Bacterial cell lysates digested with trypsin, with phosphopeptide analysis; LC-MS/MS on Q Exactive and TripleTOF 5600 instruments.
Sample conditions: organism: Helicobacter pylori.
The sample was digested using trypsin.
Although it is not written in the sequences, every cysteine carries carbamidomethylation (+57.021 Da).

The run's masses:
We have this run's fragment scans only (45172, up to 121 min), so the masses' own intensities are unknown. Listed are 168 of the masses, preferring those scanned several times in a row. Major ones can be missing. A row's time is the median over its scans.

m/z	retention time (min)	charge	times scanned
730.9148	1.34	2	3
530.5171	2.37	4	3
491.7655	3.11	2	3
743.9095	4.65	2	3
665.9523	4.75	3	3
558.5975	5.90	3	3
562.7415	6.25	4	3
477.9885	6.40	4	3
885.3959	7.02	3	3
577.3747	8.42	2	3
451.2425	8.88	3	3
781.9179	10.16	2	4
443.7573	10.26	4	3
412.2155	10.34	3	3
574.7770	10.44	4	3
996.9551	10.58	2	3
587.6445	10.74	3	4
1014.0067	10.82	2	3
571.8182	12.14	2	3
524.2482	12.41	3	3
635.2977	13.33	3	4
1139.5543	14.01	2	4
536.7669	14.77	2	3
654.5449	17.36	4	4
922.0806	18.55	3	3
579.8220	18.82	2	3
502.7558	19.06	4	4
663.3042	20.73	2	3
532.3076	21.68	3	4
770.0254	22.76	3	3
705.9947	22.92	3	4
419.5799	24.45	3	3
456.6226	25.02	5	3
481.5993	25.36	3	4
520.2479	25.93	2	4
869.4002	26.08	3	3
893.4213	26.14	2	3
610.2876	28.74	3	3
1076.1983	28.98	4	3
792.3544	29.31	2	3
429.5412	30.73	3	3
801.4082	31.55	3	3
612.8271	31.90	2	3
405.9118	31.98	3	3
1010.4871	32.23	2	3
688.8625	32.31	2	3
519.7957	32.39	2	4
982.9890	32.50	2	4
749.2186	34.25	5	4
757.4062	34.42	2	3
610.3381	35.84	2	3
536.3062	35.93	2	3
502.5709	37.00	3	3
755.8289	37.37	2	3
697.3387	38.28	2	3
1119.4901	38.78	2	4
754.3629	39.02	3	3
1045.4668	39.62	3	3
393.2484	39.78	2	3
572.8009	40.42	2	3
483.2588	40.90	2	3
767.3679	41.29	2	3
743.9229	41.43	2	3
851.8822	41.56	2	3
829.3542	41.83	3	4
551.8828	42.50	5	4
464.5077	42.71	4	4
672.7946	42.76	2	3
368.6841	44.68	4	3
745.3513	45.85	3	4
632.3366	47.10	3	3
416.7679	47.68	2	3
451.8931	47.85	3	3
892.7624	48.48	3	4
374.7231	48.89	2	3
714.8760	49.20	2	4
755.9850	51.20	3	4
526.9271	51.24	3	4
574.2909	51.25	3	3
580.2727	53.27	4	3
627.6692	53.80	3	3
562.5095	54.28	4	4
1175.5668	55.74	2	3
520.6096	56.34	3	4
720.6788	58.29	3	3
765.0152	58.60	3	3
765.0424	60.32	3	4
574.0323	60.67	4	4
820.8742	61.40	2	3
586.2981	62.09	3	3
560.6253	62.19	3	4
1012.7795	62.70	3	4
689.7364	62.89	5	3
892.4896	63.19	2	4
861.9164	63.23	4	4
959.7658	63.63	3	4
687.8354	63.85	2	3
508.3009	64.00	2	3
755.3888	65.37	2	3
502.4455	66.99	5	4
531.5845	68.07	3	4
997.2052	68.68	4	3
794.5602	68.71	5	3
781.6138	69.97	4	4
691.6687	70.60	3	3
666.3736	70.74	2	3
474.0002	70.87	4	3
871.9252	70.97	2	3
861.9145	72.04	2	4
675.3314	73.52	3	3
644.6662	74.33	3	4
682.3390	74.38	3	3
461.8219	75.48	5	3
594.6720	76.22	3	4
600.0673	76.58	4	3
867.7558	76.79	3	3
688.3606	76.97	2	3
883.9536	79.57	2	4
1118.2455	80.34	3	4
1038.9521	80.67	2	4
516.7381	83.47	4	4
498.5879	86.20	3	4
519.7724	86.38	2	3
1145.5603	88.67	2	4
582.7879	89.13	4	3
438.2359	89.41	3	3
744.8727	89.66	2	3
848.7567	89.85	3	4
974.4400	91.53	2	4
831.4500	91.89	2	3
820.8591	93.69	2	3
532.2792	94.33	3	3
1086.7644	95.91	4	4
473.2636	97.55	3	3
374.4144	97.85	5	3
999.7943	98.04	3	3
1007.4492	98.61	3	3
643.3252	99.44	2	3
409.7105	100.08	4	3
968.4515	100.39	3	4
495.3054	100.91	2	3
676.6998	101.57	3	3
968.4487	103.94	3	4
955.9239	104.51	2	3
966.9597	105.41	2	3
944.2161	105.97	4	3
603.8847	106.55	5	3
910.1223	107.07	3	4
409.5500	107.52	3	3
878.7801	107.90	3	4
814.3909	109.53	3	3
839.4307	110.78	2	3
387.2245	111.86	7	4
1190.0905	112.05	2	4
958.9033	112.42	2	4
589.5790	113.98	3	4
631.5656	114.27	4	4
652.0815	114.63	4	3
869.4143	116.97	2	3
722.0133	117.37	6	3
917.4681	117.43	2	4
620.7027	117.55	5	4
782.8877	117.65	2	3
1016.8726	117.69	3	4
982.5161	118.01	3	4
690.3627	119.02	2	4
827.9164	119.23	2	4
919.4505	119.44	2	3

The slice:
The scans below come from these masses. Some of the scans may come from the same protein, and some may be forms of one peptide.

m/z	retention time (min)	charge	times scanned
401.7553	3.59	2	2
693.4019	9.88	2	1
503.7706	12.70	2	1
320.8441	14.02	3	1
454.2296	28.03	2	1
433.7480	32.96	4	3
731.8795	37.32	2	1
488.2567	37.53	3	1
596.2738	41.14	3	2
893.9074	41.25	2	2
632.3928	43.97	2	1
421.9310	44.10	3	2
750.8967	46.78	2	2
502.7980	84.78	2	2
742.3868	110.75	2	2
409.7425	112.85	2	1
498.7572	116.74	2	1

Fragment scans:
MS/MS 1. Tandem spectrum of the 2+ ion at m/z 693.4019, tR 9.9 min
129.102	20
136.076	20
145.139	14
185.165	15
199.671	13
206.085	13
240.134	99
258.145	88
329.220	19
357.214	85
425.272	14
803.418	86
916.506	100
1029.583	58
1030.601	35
Match: GSLVIIGARPSMGK
Estimated confidence: weak
Alternative assignments: GSLVILGARPSMGK - weak
The sequence fits with Ile and with Leu.
Source protein: Replicative DNA helicase DnaB (dnaB, O25916)
Annotation, assuming the first: 129.102 = y1-H2O; 240.134 = b3-H2O; 258.145 = b3; 329.220 = a4; 357.214 = b4; 425.272 = b9-H2O(2+); 803.418 = y8; 916.506 = y9; 1029.583 = y10

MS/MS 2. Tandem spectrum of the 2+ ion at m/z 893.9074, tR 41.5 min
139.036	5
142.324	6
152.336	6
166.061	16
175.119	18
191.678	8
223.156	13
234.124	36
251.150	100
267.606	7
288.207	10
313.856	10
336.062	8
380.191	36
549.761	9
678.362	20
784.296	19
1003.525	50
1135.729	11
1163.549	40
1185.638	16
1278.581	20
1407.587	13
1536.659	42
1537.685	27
Match: LHEEDCPIDENFIR
Estimated confidence: very strong
Alternative assignments: none
Source protein: Replicative DNA helicase DnaB (dnaB, O25916)
Annotation: 175.119 = y1; 223.156 = a2; 251.150 = b2; 288.207 = y2; 380.191 = b3; 678.362 = y5; 784.296 = b6; 1003.525 = y8; 1163.549 = y9; 1278.581 = y10; 1536.659 = y12

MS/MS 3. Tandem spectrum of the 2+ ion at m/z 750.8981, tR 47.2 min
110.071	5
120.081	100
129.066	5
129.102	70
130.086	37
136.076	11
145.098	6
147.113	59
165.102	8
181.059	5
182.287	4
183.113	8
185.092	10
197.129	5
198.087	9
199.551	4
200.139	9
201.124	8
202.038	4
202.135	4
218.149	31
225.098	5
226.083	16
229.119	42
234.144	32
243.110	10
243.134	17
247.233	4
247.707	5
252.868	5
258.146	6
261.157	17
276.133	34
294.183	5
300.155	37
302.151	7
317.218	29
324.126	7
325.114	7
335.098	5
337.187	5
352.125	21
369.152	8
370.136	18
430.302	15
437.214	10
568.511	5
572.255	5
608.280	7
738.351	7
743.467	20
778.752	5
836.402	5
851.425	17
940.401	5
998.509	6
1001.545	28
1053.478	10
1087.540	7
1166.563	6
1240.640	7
Match: QNGSIEEAEIIVAK
Estimated confidence: very strong
Alternative assignments: none
Source protein: Replicative DNA helicase DnaB (dnaB, O25916)
Annotation: 129.102 = y1-H2O; 130.086 = y1-NH3; 147.113 = y1; 200.139 = y2-H2O; 201.124 = y2-NH3; 218.149 = y2; 225.098 = b2-H2O; 226.083 = b2-NH3; 243.110 = b2; 258.146 = internal-GSI; 317.218 = y3; 369.152 = b4-H2O; 370.136 = b4-NH3; 430.302 = y4; 743.467 = y7; 940.401 = b9-H2O; 1001.545 = y9; 1053.478 = b10-H2O; 1166.563 = b11-H2O

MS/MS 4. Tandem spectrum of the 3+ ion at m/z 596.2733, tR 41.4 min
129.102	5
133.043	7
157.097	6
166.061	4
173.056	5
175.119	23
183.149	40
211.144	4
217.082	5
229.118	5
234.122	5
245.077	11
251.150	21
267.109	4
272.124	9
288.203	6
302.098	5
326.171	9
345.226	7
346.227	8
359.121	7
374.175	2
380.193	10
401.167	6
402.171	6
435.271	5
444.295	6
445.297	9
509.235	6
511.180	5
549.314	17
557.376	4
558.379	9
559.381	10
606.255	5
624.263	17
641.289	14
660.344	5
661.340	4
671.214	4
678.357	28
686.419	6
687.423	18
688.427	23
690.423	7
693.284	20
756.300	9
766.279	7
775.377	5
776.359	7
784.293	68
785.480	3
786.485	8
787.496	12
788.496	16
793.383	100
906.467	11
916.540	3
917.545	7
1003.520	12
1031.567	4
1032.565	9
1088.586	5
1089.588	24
The same neutral mass as scan 2, in a different charge state and at about the same time. The peaks in common include that scan's b2, b3, b6, y1, y2, y5 and y8.
Match: LHEEDCPIDENFIR
Estimated confidence: very strong
Alternative assignments: none
Source protein: Replicative DNA helicase DnaB (dnaB, O25916)
Annotation: 133.043 = immonium C(cam); 175.119 = y1; 183.149 = internal-PI-CO; 211.144 = internal-PI; 217.082 = internal-ED-CO; 229.118 = internal-ID; 245.077 = internal-ED; 251.150 = b2; 267.109 = internal-HE; 288.203 = y2; 326.171 = internal-PID; 359.121 = internal-DEN; 380.193 = b3; 435.271 = y3; 509.235 = b4; 511.180 = internal-HEED; 549.314 = y4; 606.255 = b5-H2O; 624.263 = b5; 660.344 = y5-H2O; 678.357 = y5; 756.300 = a6; 766.279 = b6-H2O; 775.377 = y6-H2O; 776.359 = y6-NH3; 784.293 = b6; 793.383 = y6; 906.467 = y7; 1003.520 = y8

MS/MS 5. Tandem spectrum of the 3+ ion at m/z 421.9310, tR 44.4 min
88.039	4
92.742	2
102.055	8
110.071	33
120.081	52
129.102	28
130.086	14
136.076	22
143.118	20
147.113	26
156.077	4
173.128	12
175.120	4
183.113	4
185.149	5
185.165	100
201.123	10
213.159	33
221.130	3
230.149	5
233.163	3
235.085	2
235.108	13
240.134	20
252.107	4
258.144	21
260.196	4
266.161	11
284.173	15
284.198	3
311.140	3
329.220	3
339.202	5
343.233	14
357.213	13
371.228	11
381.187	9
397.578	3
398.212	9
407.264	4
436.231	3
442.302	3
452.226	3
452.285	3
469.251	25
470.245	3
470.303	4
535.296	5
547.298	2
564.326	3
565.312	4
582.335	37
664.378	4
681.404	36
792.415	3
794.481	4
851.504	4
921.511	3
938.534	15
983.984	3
Match: IVLSGIVLANHK
Estimated confidence: very strong
Alternative assignments: none
Source protein: Replicative DNA helicase DnaB (dnaB, O25916)
Annotation: 110.071 = immonium H; 129.102 = y1-H2O; 130.086 = y1-NH3; 147.113 = y1; 173.128 = internal-LS-CO; 183.113 = internal-LS-H2O; 185.165 = a2; 201.123 = internal-LS; 213.159 = b2; 240.134 = internal-LSG-H2O; 252.107 = internal-NH; 258.144 = internal-LSG; 266.161 = y2-H2O; 284.173 = y2; 284.198 = internal-VLA; 357.213 = internal-VLSG; 371.228 = internal-LSGI; 381.187 = y3-NH3; 398.212 = y3; 436.231 = internal-LANH; 442.302 = a5; 452.226 = y4-NH3; 452.285 = b5-H2O; 469.251 = y4; 470.303 = b5; 565.312 = y5-NH3; 582.335 = y5; 664.378 = y6-NH3; 681.404 = y6; 794.481 = y7; 851.504 = y8; 921.511 = y9-NH3; 938.534 = y9

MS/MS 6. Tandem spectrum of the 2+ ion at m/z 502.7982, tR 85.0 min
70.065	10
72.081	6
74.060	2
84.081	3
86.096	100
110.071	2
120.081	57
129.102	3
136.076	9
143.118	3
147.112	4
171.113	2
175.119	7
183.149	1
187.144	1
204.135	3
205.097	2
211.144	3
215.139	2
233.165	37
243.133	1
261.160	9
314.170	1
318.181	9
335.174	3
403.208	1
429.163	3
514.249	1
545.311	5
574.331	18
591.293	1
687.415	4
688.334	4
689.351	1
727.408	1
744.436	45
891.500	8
Match: LFGLANTIR
Estimated confidence: very strong
Alternative assignments: none
Source protein: Replicative DNA helicase DnaB (dnaB, O25916)
Annotation: 74.060 = immonium T; 86.096 = immonium L/I; 120.081 = immonium F; 143.118 = internal-GL-CO; 171.113 = internal-GL; 175.119 = y1; 187.144 = internal-TI-CO; 205.097 = internal-FG; 215.139 = internal-TI; 233.165 = a2; 261.160 = b2; 318.181 = b3; 574.331 = y5; 687.415 = y6; 727.408 = y7-NH3; 744.436 = y7; 891.500 = y8

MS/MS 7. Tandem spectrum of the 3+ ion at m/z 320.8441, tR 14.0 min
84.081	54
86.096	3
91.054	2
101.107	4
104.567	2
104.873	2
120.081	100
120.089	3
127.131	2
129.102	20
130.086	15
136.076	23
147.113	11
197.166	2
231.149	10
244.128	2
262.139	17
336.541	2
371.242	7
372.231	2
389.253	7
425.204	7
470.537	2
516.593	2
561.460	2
Match: KLFFYDK
Estimated confidence: very strong
Alternative assignments: none
Source protein: Replicative DNA helicase DnaB (dnaB, O25916)
Annotation: 84.081 = immonium K-NH3; 86.096 = immonium L/I; 101.107 = a1; 120.081 = immonium F; 129.102 = y1-H2O; 130.086 = y1-NH3; 136.076 = immonium Y; 147.113 = y1; 244.128 = y2-H2O; 262.139 = y2; 371.242 = b3-H2O; 372.231 = b3-NH3; 389.253 = b3; 425.204 = y3

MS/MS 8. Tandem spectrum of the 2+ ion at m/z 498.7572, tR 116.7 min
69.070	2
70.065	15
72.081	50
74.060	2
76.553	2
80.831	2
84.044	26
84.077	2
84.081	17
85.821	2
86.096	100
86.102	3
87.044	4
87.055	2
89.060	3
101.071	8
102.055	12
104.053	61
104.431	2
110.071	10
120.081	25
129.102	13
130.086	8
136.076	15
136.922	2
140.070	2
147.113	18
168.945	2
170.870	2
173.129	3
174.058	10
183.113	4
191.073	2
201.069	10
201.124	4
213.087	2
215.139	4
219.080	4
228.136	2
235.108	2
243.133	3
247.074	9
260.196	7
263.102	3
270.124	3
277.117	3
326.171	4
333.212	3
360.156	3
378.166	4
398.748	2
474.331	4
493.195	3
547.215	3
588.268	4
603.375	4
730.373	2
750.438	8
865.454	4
Match: MDFETLIK
Estimated confidence: very strong
Alternative assignments: none
Source protein: Shikimate kinase (aroK, P56073)
Annotation: 74.060 = immonium T; 84.044 = immonium E-H2O; 84.081 = immonium K-NH3; 86.096 = immonium L/I; 102.055 = immonium E; 104.053 = immonium M; 120.081 = immonium F; 129.102 = y1-H2O; 130.086 = y1-NH3; 147.113 = y1; 215.139 = internal-TL; 219.080 = a2; 235.108 = internal-DF-CO; 247.074 = b2; 260.196 = y2; 263.102 = internal-DF; 277.117 = internal-FE; 360.156 = internal-FET-H2O; 378.166 = internal-FET; 474.331 = y4; 493.195 = internal-DFET; 603.375 = y5; 750.438 = y6; 865.454 = y7

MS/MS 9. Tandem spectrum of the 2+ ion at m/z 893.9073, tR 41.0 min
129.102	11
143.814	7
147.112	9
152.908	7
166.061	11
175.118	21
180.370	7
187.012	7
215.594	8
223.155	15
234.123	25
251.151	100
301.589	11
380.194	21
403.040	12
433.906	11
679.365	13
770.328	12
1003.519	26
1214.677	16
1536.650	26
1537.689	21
Same precursor as scan 2. The peaks in common include that scan's b2, b3, y1, y8 and y12.
Match: LHEEDCPIDENFIR
Estimated confidence: strong
Alternative assignments: none
Source protein: Replicative DNA helicase DnaB (dnaB, O25916)
Annotation: 175.118 = y1; 223.155 = a2; 251.151 = b2; 380.194 = b3; 1003.519 = y8; 1536.650 = y12

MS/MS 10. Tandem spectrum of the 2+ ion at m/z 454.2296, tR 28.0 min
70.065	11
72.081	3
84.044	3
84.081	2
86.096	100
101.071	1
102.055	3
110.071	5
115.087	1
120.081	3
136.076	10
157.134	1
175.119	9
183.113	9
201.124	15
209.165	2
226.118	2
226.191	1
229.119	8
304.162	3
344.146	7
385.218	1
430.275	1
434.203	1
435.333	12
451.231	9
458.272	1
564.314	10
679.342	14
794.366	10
Match: LDDLFER
Estimated confidence: very strong
Alternative assignments: none
Source protein: Threonine synthase (thrC, O24924)
Annotation: 84.044 = immonium E-H2O; 86.096 = immonium L/I; 102.055 = immonium E; 120.081 = immonium F; 175.119 = y1; 201.124 = a2; 229.119 = b2; 304.162 = y2; 344.146 = b3; 434.203 = y3-NH3; 451.231 = y3; 564.314 = y4; 679.342 = y5; 794.366 = y6

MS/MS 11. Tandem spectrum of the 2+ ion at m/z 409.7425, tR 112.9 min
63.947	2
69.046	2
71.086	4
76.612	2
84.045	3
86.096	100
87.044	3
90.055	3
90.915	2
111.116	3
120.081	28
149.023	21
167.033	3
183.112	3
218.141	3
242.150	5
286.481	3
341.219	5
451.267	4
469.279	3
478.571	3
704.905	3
Match: QVLQFIA
Estimated confidence: strong
Alternative assignments: none
Source protein: Shikimate kinase (aroK, P56073)
Annotation: 84.045 = immonium Q-NH3; 86.096 = immonium L/I; 90.055 = y1; 120.081 = immonium F; 242.150 = internal-LQ; 341.219 = b3; 451.267 = b4-H2O; 469.279 = b4

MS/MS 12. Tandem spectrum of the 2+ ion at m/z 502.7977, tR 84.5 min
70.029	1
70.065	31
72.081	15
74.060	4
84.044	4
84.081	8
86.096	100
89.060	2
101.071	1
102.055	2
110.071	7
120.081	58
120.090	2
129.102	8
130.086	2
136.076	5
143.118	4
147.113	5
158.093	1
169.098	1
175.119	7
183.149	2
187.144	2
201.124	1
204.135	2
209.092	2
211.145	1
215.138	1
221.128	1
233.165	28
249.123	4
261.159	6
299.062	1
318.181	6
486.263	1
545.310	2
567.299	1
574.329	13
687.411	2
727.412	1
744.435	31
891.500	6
Same precursor as scan 6. The peaks in common include that scan's b2, b3, y1, y5, y6, y7 and y8.
Match: LFGLANTIR
Estimated confidence: very strong
Alternative assignments: none
Source protein: Replicative DNA helicase DnaB (dnaB, O25916)
Annotation: 74.060 = immonium T; 86.096 = immonium L/I; 120.081 = immonium F; 158.093 = y1-NH3; 175.119 = y1; 187.144 = internal-TI-CO; 215.138 = internal-TI; 233.165 = a2; 261.159 = b2; 318.181 = b3; 486.263 = y4-NH3; 574.329 = y5; 687.411 = y6; 727.412 = y7-NH3; 744.435 = y7; 891.500 = y8

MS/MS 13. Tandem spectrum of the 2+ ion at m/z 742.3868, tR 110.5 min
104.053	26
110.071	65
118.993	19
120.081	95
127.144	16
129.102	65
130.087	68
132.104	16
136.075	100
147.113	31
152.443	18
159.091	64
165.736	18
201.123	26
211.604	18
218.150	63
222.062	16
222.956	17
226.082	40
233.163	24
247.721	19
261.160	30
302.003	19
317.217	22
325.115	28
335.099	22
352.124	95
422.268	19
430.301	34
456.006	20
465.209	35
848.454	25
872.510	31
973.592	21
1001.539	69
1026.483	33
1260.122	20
Relative to scan 3, this peptide measures about 17.02 Da lighter. The peaks in common include that scan's y1, y2, y3 and y4. Moved by the same mass: that scan's b2 to 226.082.
Match: [Gln->pyro-Glu]-QNGSIEEAEIIVAK
Estimated confidence: very strong
Alternative assignments: none
Source protein: Replicative DNA helicase DnaB (dnaB, O25916)
Annotation: 129.102 = y1-H2O; 130.087 = y1-NH3; 147.113 = y1; 201.123 = y2-NH3; 218.150 = y2; 226.082 = b2; 317.217 = y3; 352.124 = b4-H2O; 430.301 = y4; 465.209 = b5-H2O; 872.510 = y8

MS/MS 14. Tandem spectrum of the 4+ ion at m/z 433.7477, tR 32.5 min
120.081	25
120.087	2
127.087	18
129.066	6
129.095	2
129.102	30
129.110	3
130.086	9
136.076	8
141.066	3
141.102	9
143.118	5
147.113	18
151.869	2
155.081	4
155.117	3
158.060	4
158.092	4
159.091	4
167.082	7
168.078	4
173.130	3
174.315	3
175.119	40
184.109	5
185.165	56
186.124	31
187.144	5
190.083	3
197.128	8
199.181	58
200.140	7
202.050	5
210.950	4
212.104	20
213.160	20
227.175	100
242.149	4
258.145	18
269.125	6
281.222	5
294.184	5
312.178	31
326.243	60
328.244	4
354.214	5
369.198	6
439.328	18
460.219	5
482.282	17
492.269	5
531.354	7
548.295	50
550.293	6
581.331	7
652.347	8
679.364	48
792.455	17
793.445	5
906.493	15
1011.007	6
Match: no reliable match

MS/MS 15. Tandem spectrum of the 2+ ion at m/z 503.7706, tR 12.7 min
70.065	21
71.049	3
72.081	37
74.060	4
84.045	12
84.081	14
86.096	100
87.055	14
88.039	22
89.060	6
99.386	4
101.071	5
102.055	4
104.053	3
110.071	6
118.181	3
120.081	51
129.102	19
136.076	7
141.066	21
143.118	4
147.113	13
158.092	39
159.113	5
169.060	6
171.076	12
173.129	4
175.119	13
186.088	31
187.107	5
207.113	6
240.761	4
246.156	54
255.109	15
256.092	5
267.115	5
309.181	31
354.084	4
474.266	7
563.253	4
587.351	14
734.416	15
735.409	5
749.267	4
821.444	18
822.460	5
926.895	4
Match: NASFIIDAR
Estimated confidence: very strong
Alternative assignments: none
Source protein: Shikimate kinase (aroK, P56073)
Annotation: 86.096 = immonium L/I; 87.055 = a1; 88.039 = immonium D; 120.081 = immonium F; 158.092 = a2; 169.060 = b2-NH3; 175.119 = y1; 186.088 = b2; 246.156 = y2; 255.109 = b3-H2O; 256.092 = b3-NH3; 474.266 = y4; 587.351 = y5; 734.416 = y6; 821.444 = y7

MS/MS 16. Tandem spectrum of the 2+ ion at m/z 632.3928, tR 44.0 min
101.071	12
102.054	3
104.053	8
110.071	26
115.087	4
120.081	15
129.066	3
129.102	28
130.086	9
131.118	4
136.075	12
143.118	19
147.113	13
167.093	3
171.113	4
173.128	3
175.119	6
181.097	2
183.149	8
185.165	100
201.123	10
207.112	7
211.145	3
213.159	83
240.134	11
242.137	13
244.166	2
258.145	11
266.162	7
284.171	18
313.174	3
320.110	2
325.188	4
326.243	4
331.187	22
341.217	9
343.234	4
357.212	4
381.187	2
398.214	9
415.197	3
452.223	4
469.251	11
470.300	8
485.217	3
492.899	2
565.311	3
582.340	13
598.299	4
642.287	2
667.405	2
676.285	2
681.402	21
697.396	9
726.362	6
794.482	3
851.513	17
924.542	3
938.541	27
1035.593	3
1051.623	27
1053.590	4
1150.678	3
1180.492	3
The same neutral mass as scan 5, in a different charge state and at about the same time. The peaks in common include scan 5's y2, y3, y4, y5, y6, y7, y8 and y9.
Match: IVLSGIVLANHK
Estimated confidence: very strong
Alternative assignments: none
Source protein: Replicative DNA helicase DnaB (dnaB, O25916)
Annotation: 110.071 = immonium H; 129.102 = y1-H2O; 130.086 = y1-NH3; 143.118 = internal-GI-CO; 147.113 = y1; 171.113 = internal-GI; 173.128 = internal-LS-CO; 185.165 = a2; 201.123 = internal-LS; 213.159 = b2; 240.134 = internal-LSG-H2O; 258.145 = internal-LSG; 266.162 = y2-H2O; 284.171 = y2; 326.243 = b3; 357.212 = internal-VLSG; 381.187 = y3-NH3; 398.214 = y3; 452.223 = y4-NH3; 469.251 = y4; 470.300 = b5; 565.311 = y5-NH3; 582.340 = y5; 681.402 = y6; 794.482 = y7; 851.513 = y8; 938.541 = y9; 1051.623 = y10

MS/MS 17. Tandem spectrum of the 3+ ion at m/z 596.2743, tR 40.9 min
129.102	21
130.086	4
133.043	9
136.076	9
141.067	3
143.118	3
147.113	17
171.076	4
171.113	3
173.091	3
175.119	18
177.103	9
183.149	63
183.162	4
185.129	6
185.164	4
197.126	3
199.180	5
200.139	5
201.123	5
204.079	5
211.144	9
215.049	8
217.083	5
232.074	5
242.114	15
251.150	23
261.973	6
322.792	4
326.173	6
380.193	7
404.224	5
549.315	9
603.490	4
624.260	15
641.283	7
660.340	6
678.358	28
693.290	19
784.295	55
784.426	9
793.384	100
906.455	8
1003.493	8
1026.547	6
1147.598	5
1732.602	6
Same neutral mass as scan 2, in a different charge state. Recurring here: scan 2's b2, b3, b6, y1 and y5.
Match: LHEEDCPIDENFIR
Estimated confidence: very strong
Alternative assignments: none
Source protein: Replicative DNA helicase DnaB (dnaB, O25916)
Annotation: 133.043 = immonium C(cam); 175.119 = y1; 183.149 = internal-PI-CO; 211.144 = internal-PI; 251.150 = b2; 326.173 = internal-PID; 380.193 = b3; 549.315 = y4; 624.260 = b5; 660.340 = y5-H2O; 678.358 = y5; 784.295 = b6; 793.384 = y6

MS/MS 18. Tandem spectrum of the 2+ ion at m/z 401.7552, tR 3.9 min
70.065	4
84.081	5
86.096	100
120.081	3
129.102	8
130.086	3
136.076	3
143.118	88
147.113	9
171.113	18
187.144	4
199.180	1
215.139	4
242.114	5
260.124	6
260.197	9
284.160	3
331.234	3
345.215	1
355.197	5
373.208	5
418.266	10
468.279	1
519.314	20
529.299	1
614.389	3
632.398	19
Match: GLLTSALK
Estimated confidence: very strong
Alternative assignments: none
Source protein: a variant or close relative of Threonine synthase (thrC, O24924)
Annotation: 84.081 = immonium K-NH3; 86.096 = immonium L/I; 129.102 = y1-H2O; 130.086 = y1-NH3; 143.118 = a2; 147.113 = y1; 171.113 = b2; 187.144 = internal-LT-CO; 215.139 = internal-LT; 242.114 = internal-TSA-H2O; 260.124 = internal-TSA; 260.197 = y2; 331.234 = y3; 373.208 = internal-LTSA; 418.266 = y4; 519.314 = y5; 614.389 = y6-H2O; 632.398 = y6

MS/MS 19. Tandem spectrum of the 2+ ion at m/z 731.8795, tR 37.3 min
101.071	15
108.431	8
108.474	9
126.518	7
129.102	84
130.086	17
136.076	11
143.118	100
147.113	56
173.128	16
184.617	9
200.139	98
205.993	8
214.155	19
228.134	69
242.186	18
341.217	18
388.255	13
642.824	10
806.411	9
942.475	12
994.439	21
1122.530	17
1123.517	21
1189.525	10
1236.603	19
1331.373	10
Match: NLLKDDDFNGALK
Estimated confidence: strong
Alternative assignments: none
Source protein: a variant or close relative of Threonine synthase (thrC, O24924)
Annotation: 129.102 = y1-H2O; 130.086 = y1-NH3; 147.113 = y1; 200.139 = a2; 228.134 = b2; 242.186 = y2-H2O; 341.217 = b3; 388.255 = y4; 994.439 = y9; 1122.530 = y10

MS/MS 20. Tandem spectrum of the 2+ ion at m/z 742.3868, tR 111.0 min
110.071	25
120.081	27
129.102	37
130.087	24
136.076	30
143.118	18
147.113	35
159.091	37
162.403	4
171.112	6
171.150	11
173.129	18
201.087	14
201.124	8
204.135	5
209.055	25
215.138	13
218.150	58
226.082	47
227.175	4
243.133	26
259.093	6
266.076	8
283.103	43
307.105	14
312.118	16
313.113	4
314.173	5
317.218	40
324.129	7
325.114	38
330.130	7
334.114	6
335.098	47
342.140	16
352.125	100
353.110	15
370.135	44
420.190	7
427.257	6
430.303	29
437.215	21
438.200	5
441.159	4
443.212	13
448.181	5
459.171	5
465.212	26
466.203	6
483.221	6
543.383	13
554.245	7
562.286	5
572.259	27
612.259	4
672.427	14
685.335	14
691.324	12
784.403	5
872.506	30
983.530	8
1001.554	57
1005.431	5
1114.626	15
The same precursor as scan 13. The peaks in common include scan 13's b2, y1, y2, y3, y4 and y8.
Match: [Gln->pyro-Glu]-QNGSIEEAEIIVAK
Estimated confidence: very strong
Alternative assignments: none
Source protein: Replicative DNA helicase DnaB (dnaB, O25916)
Annotation: 129.102 = y1-H2O; 130.087 = y1-NH3; 143.118 = internal-VA-CO; 147.113 = y1; 171.112 = internal-VA; 201.087 = internal-EA; 201.124 = y2-NH3; 209.055 = b2-NH3; 215.138 = internal-IE-CO; 218.150 = y2; 226.082 = b2; 227.175 = internal-II; 243.133 = internal-IE; 259.093 = internal-EE; 266.076 = b3-NH3; 283.103 = b3; 312.118 = internal-EEA-H2O; 314.173 = internal-AEI; 317.218 = y3; 330.130 = internal-EEA; 342.140 = a4; 352.125 = b4-H2O; 353.110 = b4-NH3; 370.135 = b4; 427.257 = internal-AEII; 430.303 = y4; 443.212 = internal-IEEA; 459.171 = internal-EEAE; 465.212 = b5-H2O; 483.221 = b5; 543.383 = y5; 612.259 = b6; 672.427 = y6; 872.506 = y8; 983.530 = y9-H2O; 1001.554 = y9; 1114.626 = y10

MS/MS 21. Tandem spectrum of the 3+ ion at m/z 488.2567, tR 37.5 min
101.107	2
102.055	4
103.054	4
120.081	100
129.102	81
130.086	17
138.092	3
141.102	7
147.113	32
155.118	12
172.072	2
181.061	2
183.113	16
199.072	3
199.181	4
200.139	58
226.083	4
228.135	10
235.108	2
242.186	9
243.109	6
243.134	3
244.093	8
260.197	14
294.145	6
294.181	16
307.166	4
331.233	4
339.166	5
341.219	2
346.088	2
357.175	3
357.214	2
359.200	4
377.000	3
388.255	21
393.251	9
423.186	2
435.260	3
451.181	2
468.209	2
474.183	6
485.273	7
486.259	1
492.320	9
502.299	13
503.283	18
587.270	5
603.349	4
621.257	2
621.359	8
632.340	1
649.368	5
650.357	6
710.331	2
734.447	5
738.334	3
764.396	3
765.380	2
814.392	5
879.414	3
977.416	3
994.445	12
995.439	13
Same neutral mass as scan 19, at another charge and at about the same time. Recurring here: that scan's b2, b3, y1, y4 and y9.
Match: NLLKDDDFNGALK
Estimated confidence: very strong
Alternative assignments: none
Source protein: a variant or close relative of Threonine synthase (thrC, O24924)
Annotation: 101.107 = immonium K; 120.081 = immonium F; 129.102 = y1-H2O; 130.086 = y1-NH3; 147.113 = y1; 172.072 = internal-NG; 200.139 = a2; 228.135 = b2; 242.186 = y2-H2O; 243.109 = internal-NGA; 260.197 = y2; 331.233 = y3; 341.219 = b3; 346.088 = internal-DDD; 357.214 = internal-LKD; 388.255 = y4; 474.183 = internal-KDDD; 485.273 = y5-NH3; 502.299 = y5; 632.340 = y6-NH3; 649.368 = y6; 764.396 = y7; 814.392 = b7; 879.414 = y8; 977.416 = y9-NH3; 994.445 = y9

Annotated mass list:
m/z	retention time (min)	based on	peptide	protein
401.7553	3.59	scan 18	GLLTSALK	a variant or close relative of thrC
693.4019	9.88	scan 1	GSLVIIGARPSMGK (I or L uncertain)	dnaB
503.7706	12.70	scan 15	NASFIIDAR	aroK
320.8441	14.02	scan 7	KLFFYDK	dnaB
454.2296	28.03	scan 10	LDDLFER	thrC
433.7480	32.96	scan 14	unknown	-
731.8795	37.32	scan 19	NLLKDDDFNGALK	a variant or close relative of thrC
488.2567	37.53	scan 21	NLLKDDDFNGALK	a variant or close relative of thrC
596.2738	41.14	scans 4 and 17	LHEEDCPIDENFIR	dnaB
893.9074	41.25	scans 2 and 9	LHEEDCPIDENFIR	dnaB
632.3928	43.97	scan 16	IVLSGIVLANHK	dnaB
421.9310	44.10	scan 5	IVLSGIVLANHK	dnaB
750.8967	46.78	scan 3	QNGSIEEAEIIVAK	dnaB
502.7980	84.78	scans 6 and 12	LFGLANTIR	dnaB
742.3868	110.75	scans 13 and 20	[Gln->pyro-Glu]-QNGSIEEAEIIVAK	dnaB
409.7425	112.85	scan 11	QVLQFIA	aroK
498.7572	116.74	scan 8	MDFETLIK	aroK

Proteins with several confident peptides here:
- Scans 1, 2, 3, 4, 5, 6, 7, 9, 12, 13, 16, 17 and 20: 6 peptides of Replicative DNA helicase DnaB (dnaB, O25916). These scans cover residues 16-27, 55-68, 110-118, 196-209, 279-285 and 431-444 of its 488 residues.
- Scans 8, 11 and 15: 3 peptides of Shikimate kinase (aroK, P56073). These scans cover residues 99-106, 139-147 and 156-162 of its 162 residues.
- Scans 10, 18, 19 and 21: 3 peptides of Threonine synthase (thrC, O24924) or of its close relatives.